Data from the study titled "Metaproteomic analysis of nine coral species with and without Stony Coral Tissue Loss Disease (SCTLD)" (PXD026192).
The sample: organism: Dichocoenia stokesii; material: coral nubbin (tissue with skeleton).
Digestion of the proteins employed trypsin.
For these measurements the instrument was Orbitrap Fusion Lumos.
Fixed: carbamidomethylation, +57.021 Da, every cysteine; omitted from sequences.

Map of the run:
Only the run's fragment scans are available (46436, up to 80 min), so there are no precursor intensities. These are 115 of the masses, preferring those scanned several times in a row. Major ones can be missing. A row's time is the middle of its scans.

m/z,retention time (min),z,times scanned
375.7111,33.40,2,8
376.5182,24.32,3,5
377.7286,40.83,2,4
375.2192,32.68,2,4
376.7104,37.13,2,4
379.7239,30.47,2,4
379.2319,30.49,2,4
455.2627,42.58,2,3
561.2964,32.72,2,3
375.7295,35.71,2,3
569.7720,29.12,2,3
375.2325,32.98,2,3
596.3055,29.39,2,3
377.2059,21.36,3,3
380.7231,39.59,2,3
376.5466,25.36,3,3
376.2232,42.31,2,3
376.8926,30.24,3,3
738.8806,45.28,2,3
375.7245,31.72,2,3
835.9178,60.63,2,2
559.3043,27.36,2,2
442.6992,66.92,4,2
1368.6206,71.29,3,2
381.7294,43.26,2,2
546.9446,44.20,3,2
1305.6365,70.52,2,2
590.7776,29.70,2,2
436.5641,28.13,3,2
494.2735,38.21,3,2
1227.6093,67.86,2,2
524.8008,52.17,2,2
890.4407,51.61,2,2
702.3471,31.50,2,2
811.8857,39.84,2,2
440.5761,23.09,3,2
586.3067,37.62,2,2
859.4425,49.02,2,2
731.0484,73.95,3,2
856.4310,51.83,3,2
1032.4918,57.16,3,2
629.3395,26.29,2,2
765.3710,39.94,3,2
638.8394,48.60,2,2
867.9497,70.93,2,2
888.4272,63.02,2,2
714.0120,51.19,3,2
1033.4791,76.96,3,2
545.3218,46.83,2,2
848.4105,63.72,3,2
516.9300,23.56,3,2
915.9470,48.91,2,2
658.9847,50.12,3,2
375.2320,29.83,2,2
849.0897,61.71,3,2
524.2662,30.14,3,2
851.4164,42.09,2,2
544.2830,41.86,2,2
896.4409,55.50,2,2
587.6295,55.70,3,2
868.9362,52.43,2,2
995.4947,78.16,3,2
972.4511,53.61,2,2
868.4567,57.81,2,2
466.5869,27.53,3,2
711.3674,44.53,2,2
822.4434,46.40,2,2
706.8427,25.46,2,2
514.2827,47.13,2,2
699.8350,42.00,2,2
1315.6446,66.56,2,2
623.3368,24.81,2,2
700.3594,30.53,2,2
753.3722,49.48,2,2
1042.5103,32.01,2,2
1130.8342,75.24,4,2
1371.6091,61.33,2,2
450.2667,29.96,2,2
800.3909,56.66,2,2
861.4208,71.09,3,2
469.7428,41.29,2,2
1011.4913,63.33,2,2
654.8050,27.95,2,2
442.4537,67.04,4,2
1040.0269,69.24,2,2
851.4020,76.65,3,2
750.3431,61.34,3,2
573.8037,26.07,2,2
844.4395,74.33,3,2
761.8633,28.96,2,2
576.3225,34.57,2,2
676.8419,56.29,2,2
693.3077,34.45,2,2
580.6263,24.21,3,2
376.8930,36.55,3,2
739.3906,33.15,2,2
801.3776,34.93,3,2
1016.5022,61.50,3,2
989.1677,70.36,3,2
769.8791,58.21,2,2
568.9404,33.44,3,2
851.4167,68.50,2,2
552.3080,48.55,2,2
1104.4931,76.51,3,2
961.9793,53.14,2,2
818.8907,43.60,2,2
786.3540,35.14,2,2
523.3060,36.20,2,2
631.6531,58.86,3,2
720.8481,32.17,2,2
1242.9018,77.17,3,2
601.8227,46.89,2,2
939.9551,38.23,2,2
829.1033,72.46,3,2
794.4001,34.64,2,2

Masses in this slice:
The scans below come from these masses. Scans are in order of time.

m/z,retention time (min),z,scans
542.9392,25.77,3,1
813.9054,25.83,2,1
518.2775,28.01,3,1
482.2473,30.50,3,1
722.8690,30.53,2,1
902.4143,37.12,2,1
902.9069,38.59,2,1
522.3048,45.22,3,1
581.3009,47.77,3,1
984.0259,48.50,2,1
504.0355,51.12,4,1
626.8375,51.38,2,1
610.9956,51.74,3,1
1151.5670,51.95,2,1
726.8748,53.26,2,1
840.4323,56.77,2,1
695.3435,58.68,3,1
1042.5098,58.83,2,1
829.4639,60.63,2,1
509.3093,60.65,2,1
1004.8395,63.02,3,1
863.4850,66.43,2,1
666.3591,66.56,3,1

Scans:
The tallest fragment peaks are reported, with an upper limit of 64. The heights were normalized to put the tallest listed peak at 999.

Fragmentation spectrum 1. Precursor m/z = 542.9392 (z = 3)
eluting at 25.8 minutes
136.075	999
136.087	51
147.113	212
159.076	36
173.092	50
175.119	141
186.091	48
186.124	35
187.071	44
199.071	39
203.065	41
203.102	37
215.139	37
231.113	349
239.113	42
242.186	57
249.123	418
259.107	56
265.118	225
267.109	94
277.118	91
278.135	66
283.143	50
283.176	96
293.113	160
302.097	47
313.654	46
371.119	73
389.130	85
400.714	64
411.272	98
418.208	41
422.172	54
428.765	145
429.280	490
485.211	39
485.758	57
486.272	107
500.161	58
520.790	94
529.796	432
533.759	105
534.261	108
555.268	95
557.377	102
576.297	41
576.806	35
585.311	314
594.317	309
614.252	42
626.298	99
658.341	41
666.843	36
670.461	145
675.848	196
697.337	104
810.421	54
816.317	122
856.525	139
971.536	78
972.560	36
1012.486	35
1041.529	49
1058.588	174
Suggested sequence: EFYESDGELKPGKK
Assignment confidence: almost certain, 99%
Lower-ranked matches: none
Assigned peaks:
- 136.075: immonium Y
- 147.113: y1
- 159.076: GE-CO internal
- 186.124: GK internal
- 187.071: GE internal
- 203.065: SD internal
- 242.186: LK internal
- 249.123: a2
- 259.107: b2-H2O
- 265.118: YE-CO internal
- 277.118: b2
- 283.176: KPG internal
- 293.113: YE internal
- 302.097: DGE internal
- 389.130: ESDG internal
- 411.272: y4-H2O
- 422.172: b3-H2O
- 428.765: y8²⁺
- 429.280: y4
- 520.790: y10-H2O²⁺
- 529.796: y10²⁺
- 557.377: y5
- 585.311: y11-H2O²⁺
- 594.317: y11²⁺
- 666.843: y12-H2O²⁺
- 670.461: y6
- 675.848: y12²⁺
- 856.525: y8
- 1058.588: y10
Further peaks fit a co-eluting peptide: HEAFESDLAAHQDR (3+), giving y1 175.119, b2 267.109, b4 485.211, b5 614.252, y5 626.298, y6 697.337, y7 810.421, b7 816.317

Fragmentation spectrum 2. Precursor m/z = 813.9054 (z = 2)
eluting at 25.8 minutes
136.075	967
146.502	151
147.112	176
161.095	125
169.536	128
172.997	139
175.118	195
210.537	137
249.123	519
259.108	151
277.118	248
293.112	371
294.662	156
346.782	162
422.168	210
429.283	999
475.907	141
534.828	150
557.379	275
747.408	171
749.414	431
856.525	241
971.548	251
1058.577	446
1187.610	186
Same neutral mass as scan 1, in a different charge state and at about the same time. Shared peaks include that scan's b2, y1, y4, y5, y8 and y10.
Suggested sequence: EFYESDGELKPGKK
Assignment confidence: almost certain, 99%
Lower-ranked matches: none
Assigned peaks:
- 136.075: immonium Y
- 147.112: y1
- 249.123: a2
- 259.108: b2-H2O
- 277.118: b2
- 293.112: YE internal
- 422.168: b3-H2O
- 429.283: y4
- 557.379: y5
- 856.525: y8
- 971.548: y9
- 1058.577: y10
- 1187.610: y11

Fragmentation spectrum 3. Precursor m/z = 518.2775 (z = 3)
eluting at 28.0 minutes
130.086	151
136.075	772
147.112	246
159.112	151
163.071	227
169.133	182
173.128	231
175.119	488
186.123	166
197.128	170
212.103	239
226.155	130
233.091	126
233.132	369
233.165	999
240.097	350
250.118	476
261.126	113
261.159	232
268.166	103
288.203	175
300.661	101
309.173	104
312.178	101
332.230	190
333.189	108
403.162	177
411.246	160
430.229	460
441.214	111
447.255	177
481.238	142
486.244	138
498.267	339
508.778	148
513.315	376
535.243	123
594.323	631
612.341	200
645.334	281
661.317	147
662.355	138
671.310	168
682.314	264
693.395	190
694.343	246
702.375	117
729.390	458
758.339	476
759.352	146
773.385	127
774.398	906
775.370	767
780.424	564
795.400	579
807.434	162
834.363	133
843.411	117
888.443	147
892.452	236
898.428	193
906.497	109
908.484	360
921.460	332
Suggested sequence: KPTGNFQSVFDGKK
Assignment confidence: almost certain, 99%
Lower-ranked matches: none
Assigned peaks:
- 130.086: y1-NH3
- 147.112: y1
- 226.155: b2
- 332.230: y3
- 430.229: y4-NH3
- 447.255: y4
- 481.238: b5-NH3
- 498.267: b5
- 594.323: y5
- 645.334: b6
- 693.395: y6
- 780.424: y7
- 908.484: y8

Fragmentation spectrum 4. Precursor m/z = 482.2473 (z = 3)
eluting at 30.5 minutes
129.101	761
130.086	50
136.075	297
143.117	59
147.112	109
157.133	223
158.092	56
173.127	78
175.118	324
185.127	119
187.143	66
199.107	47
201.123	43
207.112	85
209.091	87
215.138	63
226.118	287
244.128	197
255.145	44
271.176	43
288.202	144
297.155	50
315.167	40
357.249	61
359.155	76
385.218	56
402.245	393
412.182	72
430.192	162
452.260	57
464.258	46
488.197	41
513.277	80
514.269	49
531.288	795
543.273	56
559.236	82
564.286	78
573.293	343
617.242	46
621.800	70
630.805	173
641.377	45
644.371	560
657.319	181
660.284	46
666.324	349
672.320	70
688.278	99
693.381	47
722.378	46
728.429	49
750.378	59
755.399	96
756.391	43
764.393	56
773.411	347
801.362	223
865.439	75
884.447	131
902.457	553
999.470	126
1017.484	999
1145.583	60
Suggested sequence: IADKDEELENLR
Assignment confidence: almost certain, 99%
Lower-ranked matches: none
Assigned peaks:
- 157.133: a2
- 158.092: y1-NH3
- 175.118: y1
- 185.127: b2
- 244.128: DK internal
- 271.176: y2-NH3
- 288.202: y2
- 315.167: ADK internal
- 359.155: DKD internal
- 385.218: y3-NH3
- 402.245: y3
- 430.192: ADKD internal
- 488.197: DKDE internal
- 513.277: y4-H2O
- 531.288: y4
- 543.273: b5
- 564.286: y9-H2O²⁺
- 573.293: y9²⁺
- 621.800: y10-H2O²⁺
- 630.805: y10²⁺
- 644.371: y5
- 657.319: y11-H2O²⁺
- 666.324: y11²⁺
- 672.320: b6
- 755.399: y6-H2O
- 756.391: y6-NH3
- 773.411: y6
- 801.362: b7
- 884.447: y7-H2O
- 902.457: y7
- 999.470: y8-H2O
- 1017.484: y8
- 1145.583: y9

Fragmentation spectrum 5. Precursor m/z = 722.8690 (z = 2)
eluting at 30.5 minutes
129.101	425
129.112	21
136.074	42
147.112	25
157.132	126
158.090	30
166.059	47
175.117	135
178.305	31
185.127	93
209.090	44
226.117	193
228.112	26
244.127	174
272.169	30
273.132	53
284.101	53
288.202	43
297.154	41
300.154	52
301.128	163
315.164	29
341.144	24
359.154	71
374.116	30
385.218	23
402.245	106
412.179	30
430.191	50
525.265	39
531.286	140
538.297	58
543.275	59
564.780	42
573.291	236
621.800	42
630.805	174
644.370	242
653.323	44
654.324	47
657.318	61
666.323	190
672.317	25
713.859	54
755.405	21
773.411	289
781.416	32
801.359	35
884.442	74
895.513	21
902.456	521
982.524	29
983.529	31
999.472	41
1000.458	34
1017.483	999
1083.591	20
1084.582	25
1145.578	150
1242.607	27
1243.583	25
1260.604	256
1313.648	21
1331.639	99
The same neutral mass as scan 4, in a different charge state and at about the same time. Shared peaks include scan 4's y5, y6, y7, y8, y9, y9²⁺, y10²⁺ and y11²⁺.
Suggested sequence: IADKDEELENLR
Assignment confidence: almost certain, 99%
Lower-ranked matches: none
Assigned peaks:
- 129.112: immonium R
- 157.132: a2
- 158.090: y1-NH3
- 175.117: y1
- 185.127: b2
- 244.127: DK internal
- 288.202: y2
- 300.154: b3
- 315.164: ADK internal
- 359.154: DKD internal
- 374.116: DEE internal
- 385.218: y3-NH3
- 402.245: y3
- 430.191: ADKD internal
- 525.265: b5-H2O
- 531.286: y4
- 543.275: b5
- 564.780: y9-NH3²⁺
- 573.291: y9²⁺
- 621.800: y10-H2O²⁺
- 630.805: y10²⁺
- 644.370: y5
- 657.318: y11-H2O²⁺
- 666.323: y11²⁺
- 672.317: b6
- 713.859: p-H2O²⁺
- 755.405: y6-H2O
- 773.411: y6
- 801.359: b7
- 884.442: y7-H2O
- 902.456: y7
- 999.472: y8-H2O
- 1000.458: y8-NH3
- 1017.483: y8
- 1145.578: y9
- 1243.583: y10-NH3
- 1260.604: y10
- 1331.639: y11

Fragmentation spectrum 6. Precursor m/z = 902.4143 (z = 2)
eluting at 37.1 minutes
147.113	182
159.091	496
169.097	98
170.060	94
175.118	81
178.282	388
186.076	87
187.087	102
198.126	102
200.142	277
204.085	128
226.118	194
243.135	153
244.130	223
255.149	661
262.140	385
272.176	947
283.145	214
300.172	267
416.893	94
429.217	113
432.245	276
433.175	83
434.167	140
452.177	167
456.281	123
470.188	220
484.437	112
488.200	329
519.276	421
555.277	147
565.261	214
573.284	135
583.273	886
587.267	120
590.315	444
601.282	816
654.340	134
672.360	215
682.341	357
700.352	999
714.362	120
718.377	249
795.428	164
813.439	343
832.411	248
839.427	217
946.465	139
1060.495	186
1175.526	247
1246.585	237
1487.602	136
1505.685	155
Suggested sequence: WLEEADNNNGAASGLDK
Assignment confidence: about even, 50%
Lower-ranked matches: WLEEADNNNGAASGIDK (about even, 50%)
Assigned peaks (top candidate):
- 147.113: y1
- 159.091: immonium W
- 243.135: LE internal
- 244.130: y2-H2O
- 262.140: y2
- 272.176: a2
- 300.172: b2
- 429.217: b3
- 432.245: y4
- 519.276: y5
- 573.284: y6-NH3
- 590.315: y6
- 700.352: y8-H2O
- 718.377: y8
- 832.411: y9
- 946.465: y10
- 1060.495: y11
- 1175.526: y12
- 1246.585: y13
- 1487.602: y15-NH3

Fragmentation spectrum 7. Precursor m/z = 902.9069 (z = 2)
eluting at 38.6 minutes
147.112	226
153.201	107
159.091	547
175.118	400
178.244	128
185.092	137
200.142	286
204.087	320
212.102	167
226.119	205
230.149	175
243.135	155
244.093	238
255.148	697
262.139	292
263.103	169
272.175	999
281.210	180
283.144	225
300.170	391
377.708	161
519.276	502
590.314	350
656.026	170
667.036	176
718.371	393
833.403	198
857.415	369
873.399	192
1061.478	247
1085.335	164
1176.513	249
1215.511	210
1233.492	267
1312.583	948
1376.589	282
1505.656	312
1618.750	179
Suggested sequence: WLEEADNNN(+0.98)GAASGLDK
Assignment confidence: about even, 50%
Lower-ranked matches: WLEEADNNN(+0.98)GAASGIDK (about even, 50%)
Assigned peaks (top candidate):
- 147.112: y1
- 159.091: immonium W
- 243.135: LE internal
- 244.093: N(+0.98)GA internal
- 262.139: y2
- 272.175: a2
- 300.170: b2
- 519.276: y5
- 590.314: y6
- 718.371: y8
- 833.403: y9
- 1061.478: y11
- 1176.513: y12
- 1376.589: y14

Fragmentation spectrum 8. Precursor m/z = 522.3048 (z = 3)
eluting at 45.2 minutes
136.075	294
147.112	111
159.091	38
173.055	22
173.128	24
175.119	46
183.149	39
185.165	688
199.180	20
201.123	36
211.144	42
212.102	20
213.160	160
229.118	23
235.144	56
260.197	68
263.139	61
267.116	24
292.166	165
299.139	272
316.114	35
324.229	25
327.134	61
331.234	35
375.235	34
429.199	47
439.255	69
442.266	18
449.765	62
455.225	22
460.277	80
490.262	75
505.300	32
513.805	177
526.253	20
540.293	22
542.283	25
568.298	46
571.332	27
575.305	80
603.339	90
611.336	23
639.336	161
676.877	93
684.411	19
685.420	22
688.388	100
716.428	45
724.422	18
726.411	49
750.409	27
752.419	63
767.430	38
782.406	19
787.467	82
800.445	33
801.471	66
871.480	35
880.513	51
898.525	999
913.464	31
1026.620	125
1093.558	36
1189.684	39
Suggested sequence: LVYYKPLLDEAIK
Assignment confidence: almost certain, 99%
Lower-ranked matches: none
Assigned peaks:
- 136.075: immonium Y
- 147.112: y1
- 183.149: PL-CO internal
- 185.165: a2
- 201.123: LD-CO internal
- 211.144: PL internal
- 213.160: b2
- 229.118: LD internal
- 235.144: VY-CO internal
- 260.197: y2
- 263.139: VY internal
- 292.166: YK internal
- 299.139: YY-CO internal
- 316.114: DEA internal
- 324.229: PLL internal
- 327.134: YY internal
- 331.234: y3
- 429.199: LDEA internal
- 439.255: PLLD internal
- 442.266: y4-H2O
- 449.765: y8²⁺
- 460.277: y4
- 505.300: y9-NH3²⁺
- 568.298: PLLDE internal
- 575.305: y5
- 639.336: PLLDEA internal
- 676.877: y11²⁺
- 688.388: y6
- 726.411: y12²⁺
- 801.471: y7
- 880.513: y8-H2O
- 898.525: y8
- 1026.620: y9
- 1189.684: y10

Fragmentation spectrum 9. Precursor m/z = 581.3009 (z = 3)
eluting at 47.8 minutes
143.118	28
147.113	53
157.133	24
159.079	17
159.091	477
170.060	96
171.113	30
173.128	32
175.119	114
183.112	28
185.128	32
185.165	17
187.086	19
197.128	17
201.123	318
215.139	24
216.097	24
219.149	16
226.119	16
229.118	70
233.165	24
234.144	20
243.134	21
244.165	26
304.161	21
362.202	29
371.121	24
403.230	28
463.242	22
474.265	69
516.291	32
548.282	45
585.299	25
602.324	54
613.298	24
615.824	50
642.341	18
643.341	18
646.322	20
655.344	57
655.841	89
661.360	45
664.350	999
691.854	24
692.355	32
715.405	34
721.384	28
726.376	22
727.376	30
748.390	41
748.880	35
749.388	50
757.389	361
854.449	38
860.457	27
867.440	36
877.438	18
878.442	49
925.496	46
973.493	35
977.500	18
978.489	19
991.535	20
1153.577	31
Suggested sequence: no reliable match

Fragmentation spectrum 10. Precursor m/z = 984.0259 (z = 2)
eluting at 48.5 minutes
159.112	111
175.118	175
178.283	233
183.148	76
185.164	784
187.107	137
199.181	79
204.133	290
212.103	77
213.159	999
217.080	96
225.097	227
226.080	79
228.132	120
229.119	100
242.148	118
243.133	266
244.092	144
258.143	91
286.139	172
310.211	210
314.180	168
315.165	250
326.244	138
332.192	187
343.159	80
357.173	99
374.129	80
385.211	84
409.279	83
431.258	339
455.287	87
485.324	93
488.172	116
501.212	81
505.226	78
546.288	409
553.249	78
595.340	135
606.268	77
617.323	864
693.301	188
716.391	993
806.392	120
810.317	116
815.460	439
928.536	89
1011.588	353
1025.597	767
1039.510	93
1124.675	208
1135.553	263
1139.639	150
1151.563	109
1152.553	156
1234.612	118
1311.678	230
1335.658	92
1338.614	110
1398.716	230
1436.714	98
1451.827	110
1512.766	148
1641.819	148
Suggested sequence: unassigned

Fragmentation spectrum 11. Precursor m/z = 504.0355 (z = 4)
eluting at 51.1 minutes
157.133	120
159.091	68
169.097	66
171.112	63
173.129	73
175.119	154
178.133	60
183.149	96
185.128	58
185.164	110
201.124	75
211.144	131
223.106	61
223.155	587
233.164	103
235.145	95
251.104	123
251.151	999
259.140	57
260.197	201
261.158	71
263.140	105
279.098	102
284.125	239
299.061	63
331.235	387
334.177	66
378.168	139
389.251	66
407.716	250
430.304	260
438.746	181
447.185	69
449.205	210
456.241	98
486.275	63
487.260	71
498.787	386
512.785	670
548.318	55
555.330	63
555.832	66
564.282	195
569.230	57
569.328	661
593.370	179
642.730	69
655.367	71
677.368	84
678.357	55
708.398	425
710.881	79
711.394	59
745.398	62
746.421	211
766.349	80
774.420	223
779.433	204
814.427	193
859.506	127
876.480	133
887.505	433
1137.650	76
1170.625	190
Suggested sequence: HLPTLDHPIIPADYVAIK
Assignment confidence: almost certain, 99%
Lower-ranked matches: none
Assigned peaks:
- 157.133: AI-CO internal
- 169.097: PA internal
- 171.112: VA internal
- 183.149: LP-CO internal
- 185.128: AI internal
- 211.144: LP internal
- 223.155: a2
- 235.145: YV-CO internal
- 251.104: DY-CO internal
- 251.151: b2
- 260.197: y2
- 263.140: YV internal
- 279.098: DY internal
- 284.125: PAD internal
- 331.235: y3
- 334.177: YVA internal
- 378.168: DYV internal
- 407.716: b7²⁺
- 430.304: y4
- 438.746: y8²⁺
- 449.205: ADYV internal
- 456.241: b8²⁺
- 512.785: b9²⁺
- 564.282: PTLDH internal
- 569.328: b10²⁺
- 593.370: y5
- 677.368: b6
- 708.398: y6
- 710.881: b13²⁺
- 774.420: y14-NH3²⁺
- 779.433: y7
- 814.427: b7
- 876.480: y8
- 1137.650: b10

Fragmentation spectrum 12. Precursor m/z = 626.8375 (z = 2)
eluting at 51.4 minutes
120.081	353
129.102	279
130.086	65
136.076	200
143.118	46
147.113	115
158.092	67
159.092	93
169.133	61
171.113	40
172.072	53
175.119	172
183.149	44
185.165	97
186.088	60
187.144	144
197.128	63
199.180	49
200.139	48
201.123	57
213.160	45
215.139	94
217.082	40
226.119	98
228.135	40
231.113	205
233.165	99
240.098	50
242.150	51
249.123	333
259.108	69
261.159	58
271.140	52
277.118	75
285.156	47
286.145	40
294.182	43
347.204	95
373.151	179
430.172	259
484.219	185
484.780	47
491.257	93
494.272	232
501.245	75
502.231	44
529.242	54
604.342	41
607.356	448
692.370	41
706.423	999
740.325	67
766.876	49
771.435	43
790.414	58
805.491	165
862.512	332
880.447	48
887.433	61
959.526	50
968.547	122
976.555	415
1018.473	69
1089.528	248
Suggested sequence: EFNGVVLFTAR
Assignment confidence: almost certain, 99%
Lower-ranked matches: none
Assigned peaks:
- 120.081: immonium F
- 158.092: y1-NH3
- 172.072: NG internal
- 175.119: y1
- 185.165: VL-CO internal
- 213.160: VL internal
- 233.165: LF-CO internal
- 249.123: a2
- 259.108: b2-H2O
- 261.159: LF internal
- 271.140: NGV internal
- 277.118: b2
- 347.204: y3
- 373.151: b3-H2O
- 430.172: b4-H2O
- 494.272: y4
- 529.242: b5-H2O
- 607.356: y5
- 706.423: y6
- 805.491: y7
- 862.512: y8
- 959.526: y9-NH3
- 976.555: y9

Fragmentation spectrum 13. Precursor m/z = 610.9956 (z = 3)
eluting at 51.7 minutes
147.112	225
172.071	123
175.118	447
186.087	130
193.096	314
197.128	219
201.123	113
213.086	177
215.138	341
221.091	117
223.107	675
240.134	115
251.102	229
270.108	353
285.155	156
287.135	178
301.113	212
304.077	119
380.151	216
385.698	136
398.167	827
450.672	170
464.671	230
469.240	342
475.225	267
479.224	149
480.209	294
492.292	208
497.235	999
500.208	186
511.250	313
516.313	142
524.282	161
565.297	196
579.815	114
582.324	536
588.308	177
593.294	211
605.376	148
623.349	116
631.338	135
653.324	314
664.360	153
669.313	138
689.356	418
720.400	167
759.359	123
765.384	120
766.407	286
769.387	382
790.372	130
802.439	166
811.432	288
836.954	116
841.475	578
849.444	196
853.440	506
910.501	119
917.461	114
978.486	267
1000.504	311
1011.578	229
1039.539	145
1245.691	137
Suggested sequence: GTELNAPHGIPLDLLDR
Assignment confidence: highly likely, 90%
Lower-ranked matches: none
Assigned peaks:
- 175.118: y1
- 270.108: b3-H2O
- 497.235: b5-H2O
- 516.313: y4
- 623.349: y11²⁺
- 631.338: y5
- 836.954: y15²⁺
- 841.475: y7
- 1011.578: y9
- 1245.691: y11

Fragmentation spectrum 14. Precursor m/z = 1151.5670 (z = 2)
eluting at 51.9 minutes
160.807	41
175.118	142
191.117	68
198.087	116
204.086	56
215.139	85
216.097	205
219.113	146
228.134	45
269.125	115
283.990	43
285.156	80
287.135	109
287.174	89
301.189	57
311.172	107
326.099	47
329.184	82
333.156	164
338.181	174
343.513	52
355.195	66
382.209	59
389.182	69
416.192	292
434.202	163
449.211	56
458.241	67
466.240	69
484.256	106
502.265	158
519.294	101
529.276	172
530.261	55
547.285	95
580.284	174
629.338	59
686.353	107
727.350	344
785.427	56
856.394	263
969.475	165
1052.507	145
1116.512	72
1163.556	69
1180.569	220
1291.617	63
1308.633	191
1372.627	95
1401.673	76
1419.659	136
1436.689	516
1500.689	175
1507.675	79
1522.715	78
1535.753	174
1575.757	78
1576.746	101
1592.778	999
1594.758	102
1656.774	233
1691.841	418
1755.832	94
Suggested sequence: FANTLVGVQQQM(+15.99)LEFNQYR
Assignment confidence: almost certain, 99%
Lower-ranked matches: none
Assigned peaks:
- 175.118: y1
- 191.117: a2
- 219.113: b2
- 269.125: ANT-H2O internal
- 285.156: GVQ internal
- 287.135: ANT internal
- 311.172: NTL-H2O internal
- 329.184: NTL internal
- 333.156: b3
- 338.181: y2
- 389.182: QM(+15.99)L internal
- 416.192: b4-H2O
- 434.202: b4
- 449.211: y3-NH3
- 466.240: y3
- 519.294: a5
- 529.276: b5-H2O
- 530.261: b5-NH3
- 547.285: b5
- 580.284: y4
- 686.353: b7-NH3
- 727.350: y5
- 856.394: y6
- 969.475: y7
- 1052.507: y8-CH4SO
- 1116.512: y8
- 1180.569: y9-CH4SO
- 1308.633: y10-CH4SO
- 1372.627: y10
- 1436.689: y11-CH4SO
- 1500.689: y11
- 1535.753: y12-CH4SO
- 1592.778: y13-CH4SO
- 1656.774: y13
- 1691.841: y14-CH4SO
- 1755.832: y14

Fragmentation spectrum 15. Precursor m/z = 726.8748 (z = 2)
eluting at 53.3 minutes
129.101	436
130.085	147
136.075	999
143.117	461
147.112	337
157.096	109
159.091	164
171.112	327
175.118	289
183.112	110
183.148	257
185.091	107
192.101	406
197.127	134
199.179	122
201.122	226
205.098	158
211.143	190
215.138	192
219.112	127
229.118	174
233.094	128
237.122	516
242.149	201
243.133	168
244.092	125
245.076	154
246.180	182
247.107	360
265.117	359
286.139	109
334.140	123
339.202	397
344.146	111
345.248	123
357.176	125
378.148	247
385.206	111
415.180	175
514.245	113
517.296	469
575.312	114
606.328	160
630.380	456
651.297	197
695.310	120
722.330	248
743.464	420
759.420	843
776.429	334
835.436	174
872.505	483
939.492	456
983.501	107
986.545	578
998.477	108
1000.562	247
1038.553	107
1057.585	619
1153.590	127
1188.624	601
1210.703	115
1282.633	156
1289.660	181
Suggested sequence: AVEDVYGLMQLSK
Assignment confidence: almost certain, 99%
Lower-ranked matches: none
Assigned peaks:
- 129.101: y1-H2O
- 130.085: y1-NH3
- 136.075: immonium Y
- 143.117: a2
- 147.112: y1
- 171.112: b2
- 344.146: VED internal
- 415.180: b4
- 514.245: b5
- 606.328: y5
- 776.429: y7
- 939.492: y8
- 1038.553: y9
- 1153.590: y10
- 1282.633: y11

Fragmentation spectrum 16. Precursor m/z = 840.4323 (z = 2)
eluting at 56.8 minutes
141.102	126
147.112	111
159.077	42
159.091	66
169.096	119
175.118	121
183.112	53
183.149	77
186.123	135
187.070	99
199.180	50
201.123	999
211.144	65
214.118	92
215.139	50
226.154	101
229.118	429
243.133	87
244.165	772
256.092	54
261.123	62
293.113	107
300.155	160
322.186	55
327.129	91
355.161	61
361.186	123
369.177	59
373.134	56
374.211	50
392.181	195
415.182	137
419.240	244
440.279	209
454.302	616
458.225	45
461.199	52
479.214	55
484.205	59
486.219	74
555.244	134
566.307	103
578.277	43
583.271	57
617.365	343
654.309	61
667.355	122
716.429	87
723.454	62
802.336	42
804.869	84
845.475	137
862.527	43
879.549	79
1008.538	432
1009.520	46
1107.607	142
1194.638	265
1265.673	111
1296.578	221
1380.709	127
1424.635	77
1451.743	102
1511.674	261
Suggested sequence: DLADASVYEVYPLPK
Assignment confidence: almost certain, 99%
Lower-ranked matches: none
Assigned peaks:
- 147.112: y1
- 159.077: AS internal
- 183.149: PL-CO internal
- 187.070: AD internal
- 201.123: a2
- 211.144: PL internal
- 226.154: y2-H2O
- 229.118: b2
- 244.165: y2
- 261.123: YP internal
- 293.113: YE internal
- 300.155: b3
- 392.181: VYE internal
- 415.182: b4
- 454.302: y4
- 458.225: a5
- 479.214: SVYE internal
- 486.219: b5
- 555.244: b6-H2O
- 617.365: y5
- 654.309: b7-H2O
- 716.429: y6
- 845.475: y7
- 1008.538: y8
- 1107.607: y9
- 1194.638: y10
- 1265.673: y11
- 1380.709: y12
- 1451.743: y13

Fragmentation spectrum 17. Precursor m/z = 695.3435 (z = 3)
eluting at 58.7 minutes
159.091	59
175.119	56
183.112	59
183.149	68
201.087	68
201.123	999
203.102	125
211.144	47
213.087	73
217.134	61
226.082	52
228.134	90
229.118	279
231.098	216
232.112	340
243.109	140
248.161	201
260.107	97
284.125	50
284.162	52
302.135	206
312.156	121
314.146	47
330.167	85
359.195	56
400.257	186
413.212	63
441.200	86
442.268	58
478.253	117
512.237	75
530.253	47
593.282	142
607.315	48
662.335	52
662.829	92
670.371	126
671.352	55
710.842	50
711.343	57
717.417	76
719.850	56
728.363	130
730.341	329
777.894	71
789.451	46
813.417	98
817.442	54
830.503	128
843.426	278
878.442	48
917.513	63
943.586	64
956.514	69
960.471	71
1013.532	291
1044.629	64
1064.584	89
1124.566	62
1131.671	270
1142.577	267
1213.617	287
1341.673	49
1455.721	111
Suggested sequence: DLTEAVNQAEGIIHDTETK
Assignment confidence: almost certain, 99%
Lower-ranked matches: none
Assigned peaks:
- 201.087: EA internal
- 201.123: a2
- 203.102: TE-CO internal
- 213.087: TE-H2O internal
- 229.118: b2
- 231.098: TE internal
- 243.109: NQ internal
- 248.161: y2
- 284.125: TEA-H2O internal
- 302.135: TEA internal
- 312.156: b3-H2O
- 314.146: NQA internal
- 330.167: b3
- 359.195: y3-H2O
- 413.212: y7-H2O²⁺
- 441.200: b4-H2O
- 478.253: y4
- 512.237: b5-H2O
- 530.253: b5
- 593.282: y5
- 607.315: y11²⁺
- 662.335: y12-H2O²⁺
- 662.829: y12-NH3²⁺
- 719.850: y13-NH3²⁺
- 728.363: y13²⁺
- 730.341: y6
- 777.894: y14²⁺
- 813.417: y15²⁺
- 843.426: y7
- 956.514: y8
- 960.471: b18-H2O²⁺
- 1013.532: y9
- 1124.566: y10-H2O
- 1142.577: y10
- 1213.617: y11
- 1341.673: y12
- 1455.721: y13
Further peaks fit a co-eluting peptide: CVSTLLDLIQTK (2+), giving b2 260.107, y6 717.417, y7 830.503, y8 943.586, y10 1131.671

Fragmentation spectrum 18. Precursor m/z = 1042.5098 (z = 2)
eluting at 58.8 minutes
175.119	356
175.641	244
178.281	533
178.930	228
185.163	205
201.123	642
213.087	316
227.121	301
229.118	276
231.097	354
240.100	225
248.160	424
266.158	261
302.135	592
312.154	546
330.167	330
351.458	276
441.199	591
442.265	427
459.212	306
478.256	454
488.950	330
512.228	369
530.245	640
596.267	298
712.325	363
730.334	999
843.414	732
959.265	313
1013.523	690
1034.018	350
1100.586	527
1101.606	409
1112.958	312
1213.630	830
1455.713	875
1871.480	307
The same neutral mass as scan 17, at another charge and at about the same time. Shared peaks include scan 17's b5, y2, y4, y6, y7, y9, y11 and y13.
Suggested sequence: DLTEAVNQAEGIIHDTETK
Assignment confidence: almost certain, 99%
Lower-ranked matches: none
Assigned peaks:
- 201.123: a2
- 213.087: TE-H2O internal
- 229.118: b2
- 231.097: TE internal
- 248.160: y2
- 302.135: TEA internal
- 312.154: b3-H2O
- 330.167: b3
- 441.199: b4-H2O
- 459.212: b4
- 478.256: y4
- 512.228: b5-H2O
- 530.245: b5
- 712.325: y6-H2O
- 730.334: y6
- 843.414: y7
- 1013.523: y9
- 1213.630: y11
- 1455.713: y13

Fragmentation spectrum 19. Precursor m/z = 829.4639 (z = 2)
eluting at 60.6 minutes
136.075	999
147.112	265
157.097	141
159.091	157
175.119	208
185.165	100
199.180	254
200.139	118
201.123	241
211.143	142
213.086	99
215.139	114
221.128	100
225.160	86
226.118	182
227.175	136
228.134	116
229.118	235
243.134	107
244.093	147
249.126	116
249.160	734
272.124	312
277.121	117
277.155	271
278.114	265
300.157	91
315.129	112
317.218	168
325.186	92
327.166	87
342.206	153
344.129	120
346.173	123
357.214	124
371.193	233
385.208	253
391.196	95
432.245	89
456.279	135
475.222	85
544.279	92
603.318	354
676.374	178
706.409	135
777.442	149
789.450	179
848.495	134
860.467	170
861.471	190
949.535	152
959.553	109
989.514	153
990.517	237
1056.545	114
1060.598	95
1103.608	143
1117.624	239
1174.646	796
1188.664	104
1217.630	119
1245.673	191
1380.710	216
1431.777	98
Suggested sequence: ILDAGAGTGIIGEMLVK
Assignment confidence: almost certain, 99%
Lower-ranked matches: none
Assigned peaks:
- 147.112: y1
- 199.180: a2
- 227.175: b2
- 342.206: b3
- 676.374: y6
- 789.450: y7
- 959.553: y9
- 1060.598: y10
- 1117.624: y11
- 1188.664: y12
- 1245.673: y13

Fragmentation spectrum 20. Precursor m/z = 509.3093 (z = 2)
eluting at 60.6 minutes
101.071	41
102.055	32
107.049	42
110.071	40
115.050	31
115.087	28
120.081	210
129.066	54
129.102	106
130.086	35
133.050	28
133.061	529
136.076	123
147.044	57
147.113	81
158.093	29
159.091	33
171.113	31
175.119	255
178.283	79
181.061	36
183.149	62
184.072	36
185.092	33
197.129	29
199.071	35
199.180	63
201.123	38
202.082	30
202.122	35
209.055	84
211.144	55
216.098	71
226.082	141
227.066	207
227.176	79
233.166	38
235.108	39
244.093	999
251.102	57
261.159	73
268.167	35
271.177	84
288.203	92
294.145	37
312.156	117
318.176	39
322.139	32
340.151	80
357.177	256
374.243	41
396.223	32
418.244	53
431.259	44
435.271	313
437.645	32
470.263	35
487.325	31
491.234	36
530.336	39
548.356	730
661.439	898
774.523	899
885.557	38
Suggested sequence: DQLLLFLR
Assignment confidence: almost certain, 99%
Lower-ranked matches: none
Assigned peaks:
- 101.071: immonium Q
- 120.081: immonium F
- 158.093: y1-NH3
- 175.119: y1
- 199.180: LL-CO internal
- 216.098: a2
- 226.082: b2-H2O
- 227.066: b2-NH3
- 227.176: LL internal
- 233.166: LF-CO internal
- 244.093: b2
- 261.159: LF internal
- 271.177: y2-NH3
- 288.203: y2
- 340.151: b3-NH3
- 357.177: b3
- 374.243: LLF internal
- 418.244: y3-NH3
- 435.271: y3
- 470.263: b4
- 487.325: LLLF internal
- 548.356: y4
- 661.439: y5
- 774.523: y6
- 885.557: y7-NH3

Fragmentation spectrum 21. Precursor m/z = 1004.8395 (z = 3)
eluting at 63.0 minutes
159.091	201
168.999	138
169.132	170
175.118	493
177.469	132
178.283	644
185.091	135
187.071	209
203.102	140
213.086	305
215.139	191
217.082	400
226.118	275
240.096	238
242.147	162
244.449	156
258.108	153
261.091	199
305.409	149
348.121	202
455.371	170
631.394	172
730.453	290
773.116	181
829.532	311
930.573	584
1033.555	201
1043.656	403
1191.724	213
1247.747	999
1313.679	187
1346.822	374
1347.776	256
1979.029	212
Suggested sequence: TDMEQQTIEGASTSDAVGFITVVQSLKR selected as M+1
Assignment confidence: highly likely, 90%
Lower-ranked matches: none
Assigned peaks:
- 175.118: y1
- 187.071: EG internal
- 215.139: TI internal
- 217.082: b2
- 240.096: EQ-H2O internal
- 258.108: EQ internal
- 261.091: ME internal
- 348.121: b3
- 631.394: y5
- 730.453: y6
- 829.532: y7
- 930.573: y8
- 1043.656: y9
- 1247.747: y11
- 1346.822: y12

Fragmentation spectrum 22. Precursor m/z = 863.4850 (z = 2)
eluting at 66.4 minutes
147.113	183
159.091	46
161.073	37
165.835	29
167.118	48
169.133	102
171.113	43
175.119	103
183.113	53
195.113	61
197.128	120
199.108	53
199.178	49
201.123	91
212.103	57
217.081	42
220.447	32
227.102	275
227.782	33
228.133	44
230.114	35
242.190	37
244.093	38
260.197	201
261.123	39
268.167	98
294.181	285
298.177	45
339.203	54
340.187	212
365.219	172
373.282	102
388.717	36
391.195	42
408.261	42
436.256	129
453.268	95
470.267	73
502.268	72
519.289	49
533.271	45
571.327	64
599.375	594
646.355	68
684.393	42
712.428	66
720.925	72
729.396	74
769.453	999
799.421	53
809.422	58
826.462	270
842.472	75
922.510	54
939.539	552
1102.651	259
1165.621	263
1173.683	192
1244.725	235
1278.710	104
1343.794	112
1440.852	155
Suggested sequence: GMPPVAAYLNIPEIIK
Assignment confidence: almost certain, 99%
Lower-ranked matches: none
Assigned peaks:
- 147.113: y1
- 161.073: a2
- 167.118: PP-CO internal
- 169.133: PV-CO internal
- 171.113: VA internal
- 195.113: PP internal
- 197.128: PV internal
- 199.108: PE-CO internal
- 227.102: PE internal
- 228.133: LN internal
- 260.197: y2
- 268.167: PVA internal
- 294.181: PPV internal
- 339.203: PVAA internal
- 340.187: IPE internal
- 365.219: PPVA internal
- 373.282: y3
- 391.195: YLN internal
- 436.256: PPVAA internal
- 453.268: IPEI internal
- 502.268: PVAAY internal
- 599.375: y5
- 720.925: y13²⁺
- 769.453: y14²⁺
- 826.462: y15-NH3²⁺
- 1102.651: y9
- 1173.683: y10
- 1244.725: y11
- 1343.794: y12
- 1440.852: y13

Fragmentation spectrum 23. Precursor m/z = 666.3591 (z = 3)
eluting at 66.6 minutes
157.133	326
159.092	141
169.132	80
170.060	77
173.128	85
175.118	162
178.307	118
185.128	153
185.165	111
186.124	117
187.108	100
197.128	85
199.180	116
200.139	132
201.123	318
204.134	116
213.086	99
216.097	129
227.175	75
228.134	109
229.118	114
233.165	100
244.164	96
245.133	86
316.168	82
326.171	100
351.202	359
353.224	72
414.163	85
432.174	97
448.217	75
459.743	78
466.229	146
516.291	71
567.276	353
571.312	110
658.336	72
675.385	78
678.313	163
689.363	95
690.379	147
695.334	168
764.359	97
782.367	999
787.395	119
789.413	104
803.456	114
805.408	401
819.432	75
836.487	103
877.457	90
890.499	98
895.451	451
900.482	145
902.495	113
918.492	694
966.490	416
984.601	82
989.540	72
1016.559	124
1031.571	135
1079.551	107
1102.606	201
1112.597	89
Suggested sequence: DLDKVSFLLAISQTDFGK
Assignment confidence: almost certain, 99%
Lower-ranked matches: none
Assigned peaks:
- 157.133: LA-CO internal
- 185.128: LA internal
- 186.124: y2-H2O
- 187.108: y2-NH3
- 199.180: LL-CO internal
- 201.123: a2
- 204.134: y2
- 216.097: SQ internal
- 227.175: LL internal
- 229.118: b2
- 351.202: y3
- 432.174: SQTD internal
- 448.217: y4-H2O
- 466.229: y4
- 516.291: b9²⁺
- 567.276: y5
- 571.312: b5
- 658.336: b6
- 678.313: y6-NH3
- 695.334: y6
- 764.359: y7-H2O
- 782.367: y7
- 787.395: b7-H2O
- 805.408: b7
- 890.499: a8
- 895.451: y8
- 900.482: b8-H2O
- 918.492: b8
- 966.490: y9
- 1031.571: b9
- 1102.606: b10

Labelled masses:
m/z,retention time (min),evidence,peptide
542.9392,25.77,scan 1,EFYESDGELKPGKK
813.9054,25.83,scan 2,EFYESDGELKPGKK
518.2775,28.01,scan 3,KPTGNFQSVFDGKK
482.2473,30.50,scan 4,IADKDEELENLR
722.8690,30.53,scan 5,IADKDEELENLR
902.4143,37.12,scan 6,WLEEADNNNGAASGLDK (I or L uncertain)
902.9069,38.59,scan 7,WLEEADNNN(+0.98)GAASGLDK (I or L uncertain)
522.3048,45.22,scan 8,LVYYKPLLDEAIK
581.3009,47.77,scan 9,unknown
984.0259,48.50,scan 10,unknown
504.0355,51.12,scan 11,HLPTLDHPIIPADYVAIK
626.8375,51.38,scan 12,EFNGVVLFTAR
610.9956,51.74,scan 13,GTELNAPHGIPLDLLDR
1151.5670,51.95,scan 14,FANTLVGVQQQM(+15.99)LEFNQYR
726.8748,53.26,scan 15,AVEDVYGLMQLSK
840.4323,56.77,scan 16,DLADASVYEVYPLPK
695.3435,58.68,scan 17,DLTEAVNQAEGIIHDTETK
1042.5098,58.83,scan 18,DLTEAVNQAEGIIHDTETK
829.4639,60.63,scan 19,ILDAGAGTGIIGEMLVK
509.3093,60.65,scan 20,DQLLLFLR
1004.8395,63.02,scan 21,TDMEQQTIEGASTSDAVGFITVVQSLKR selected as M+1
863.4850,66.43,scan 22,GMPPVAAYLNIPEIIK
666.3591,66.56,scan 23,DLDKVSFLLAISQTDFGK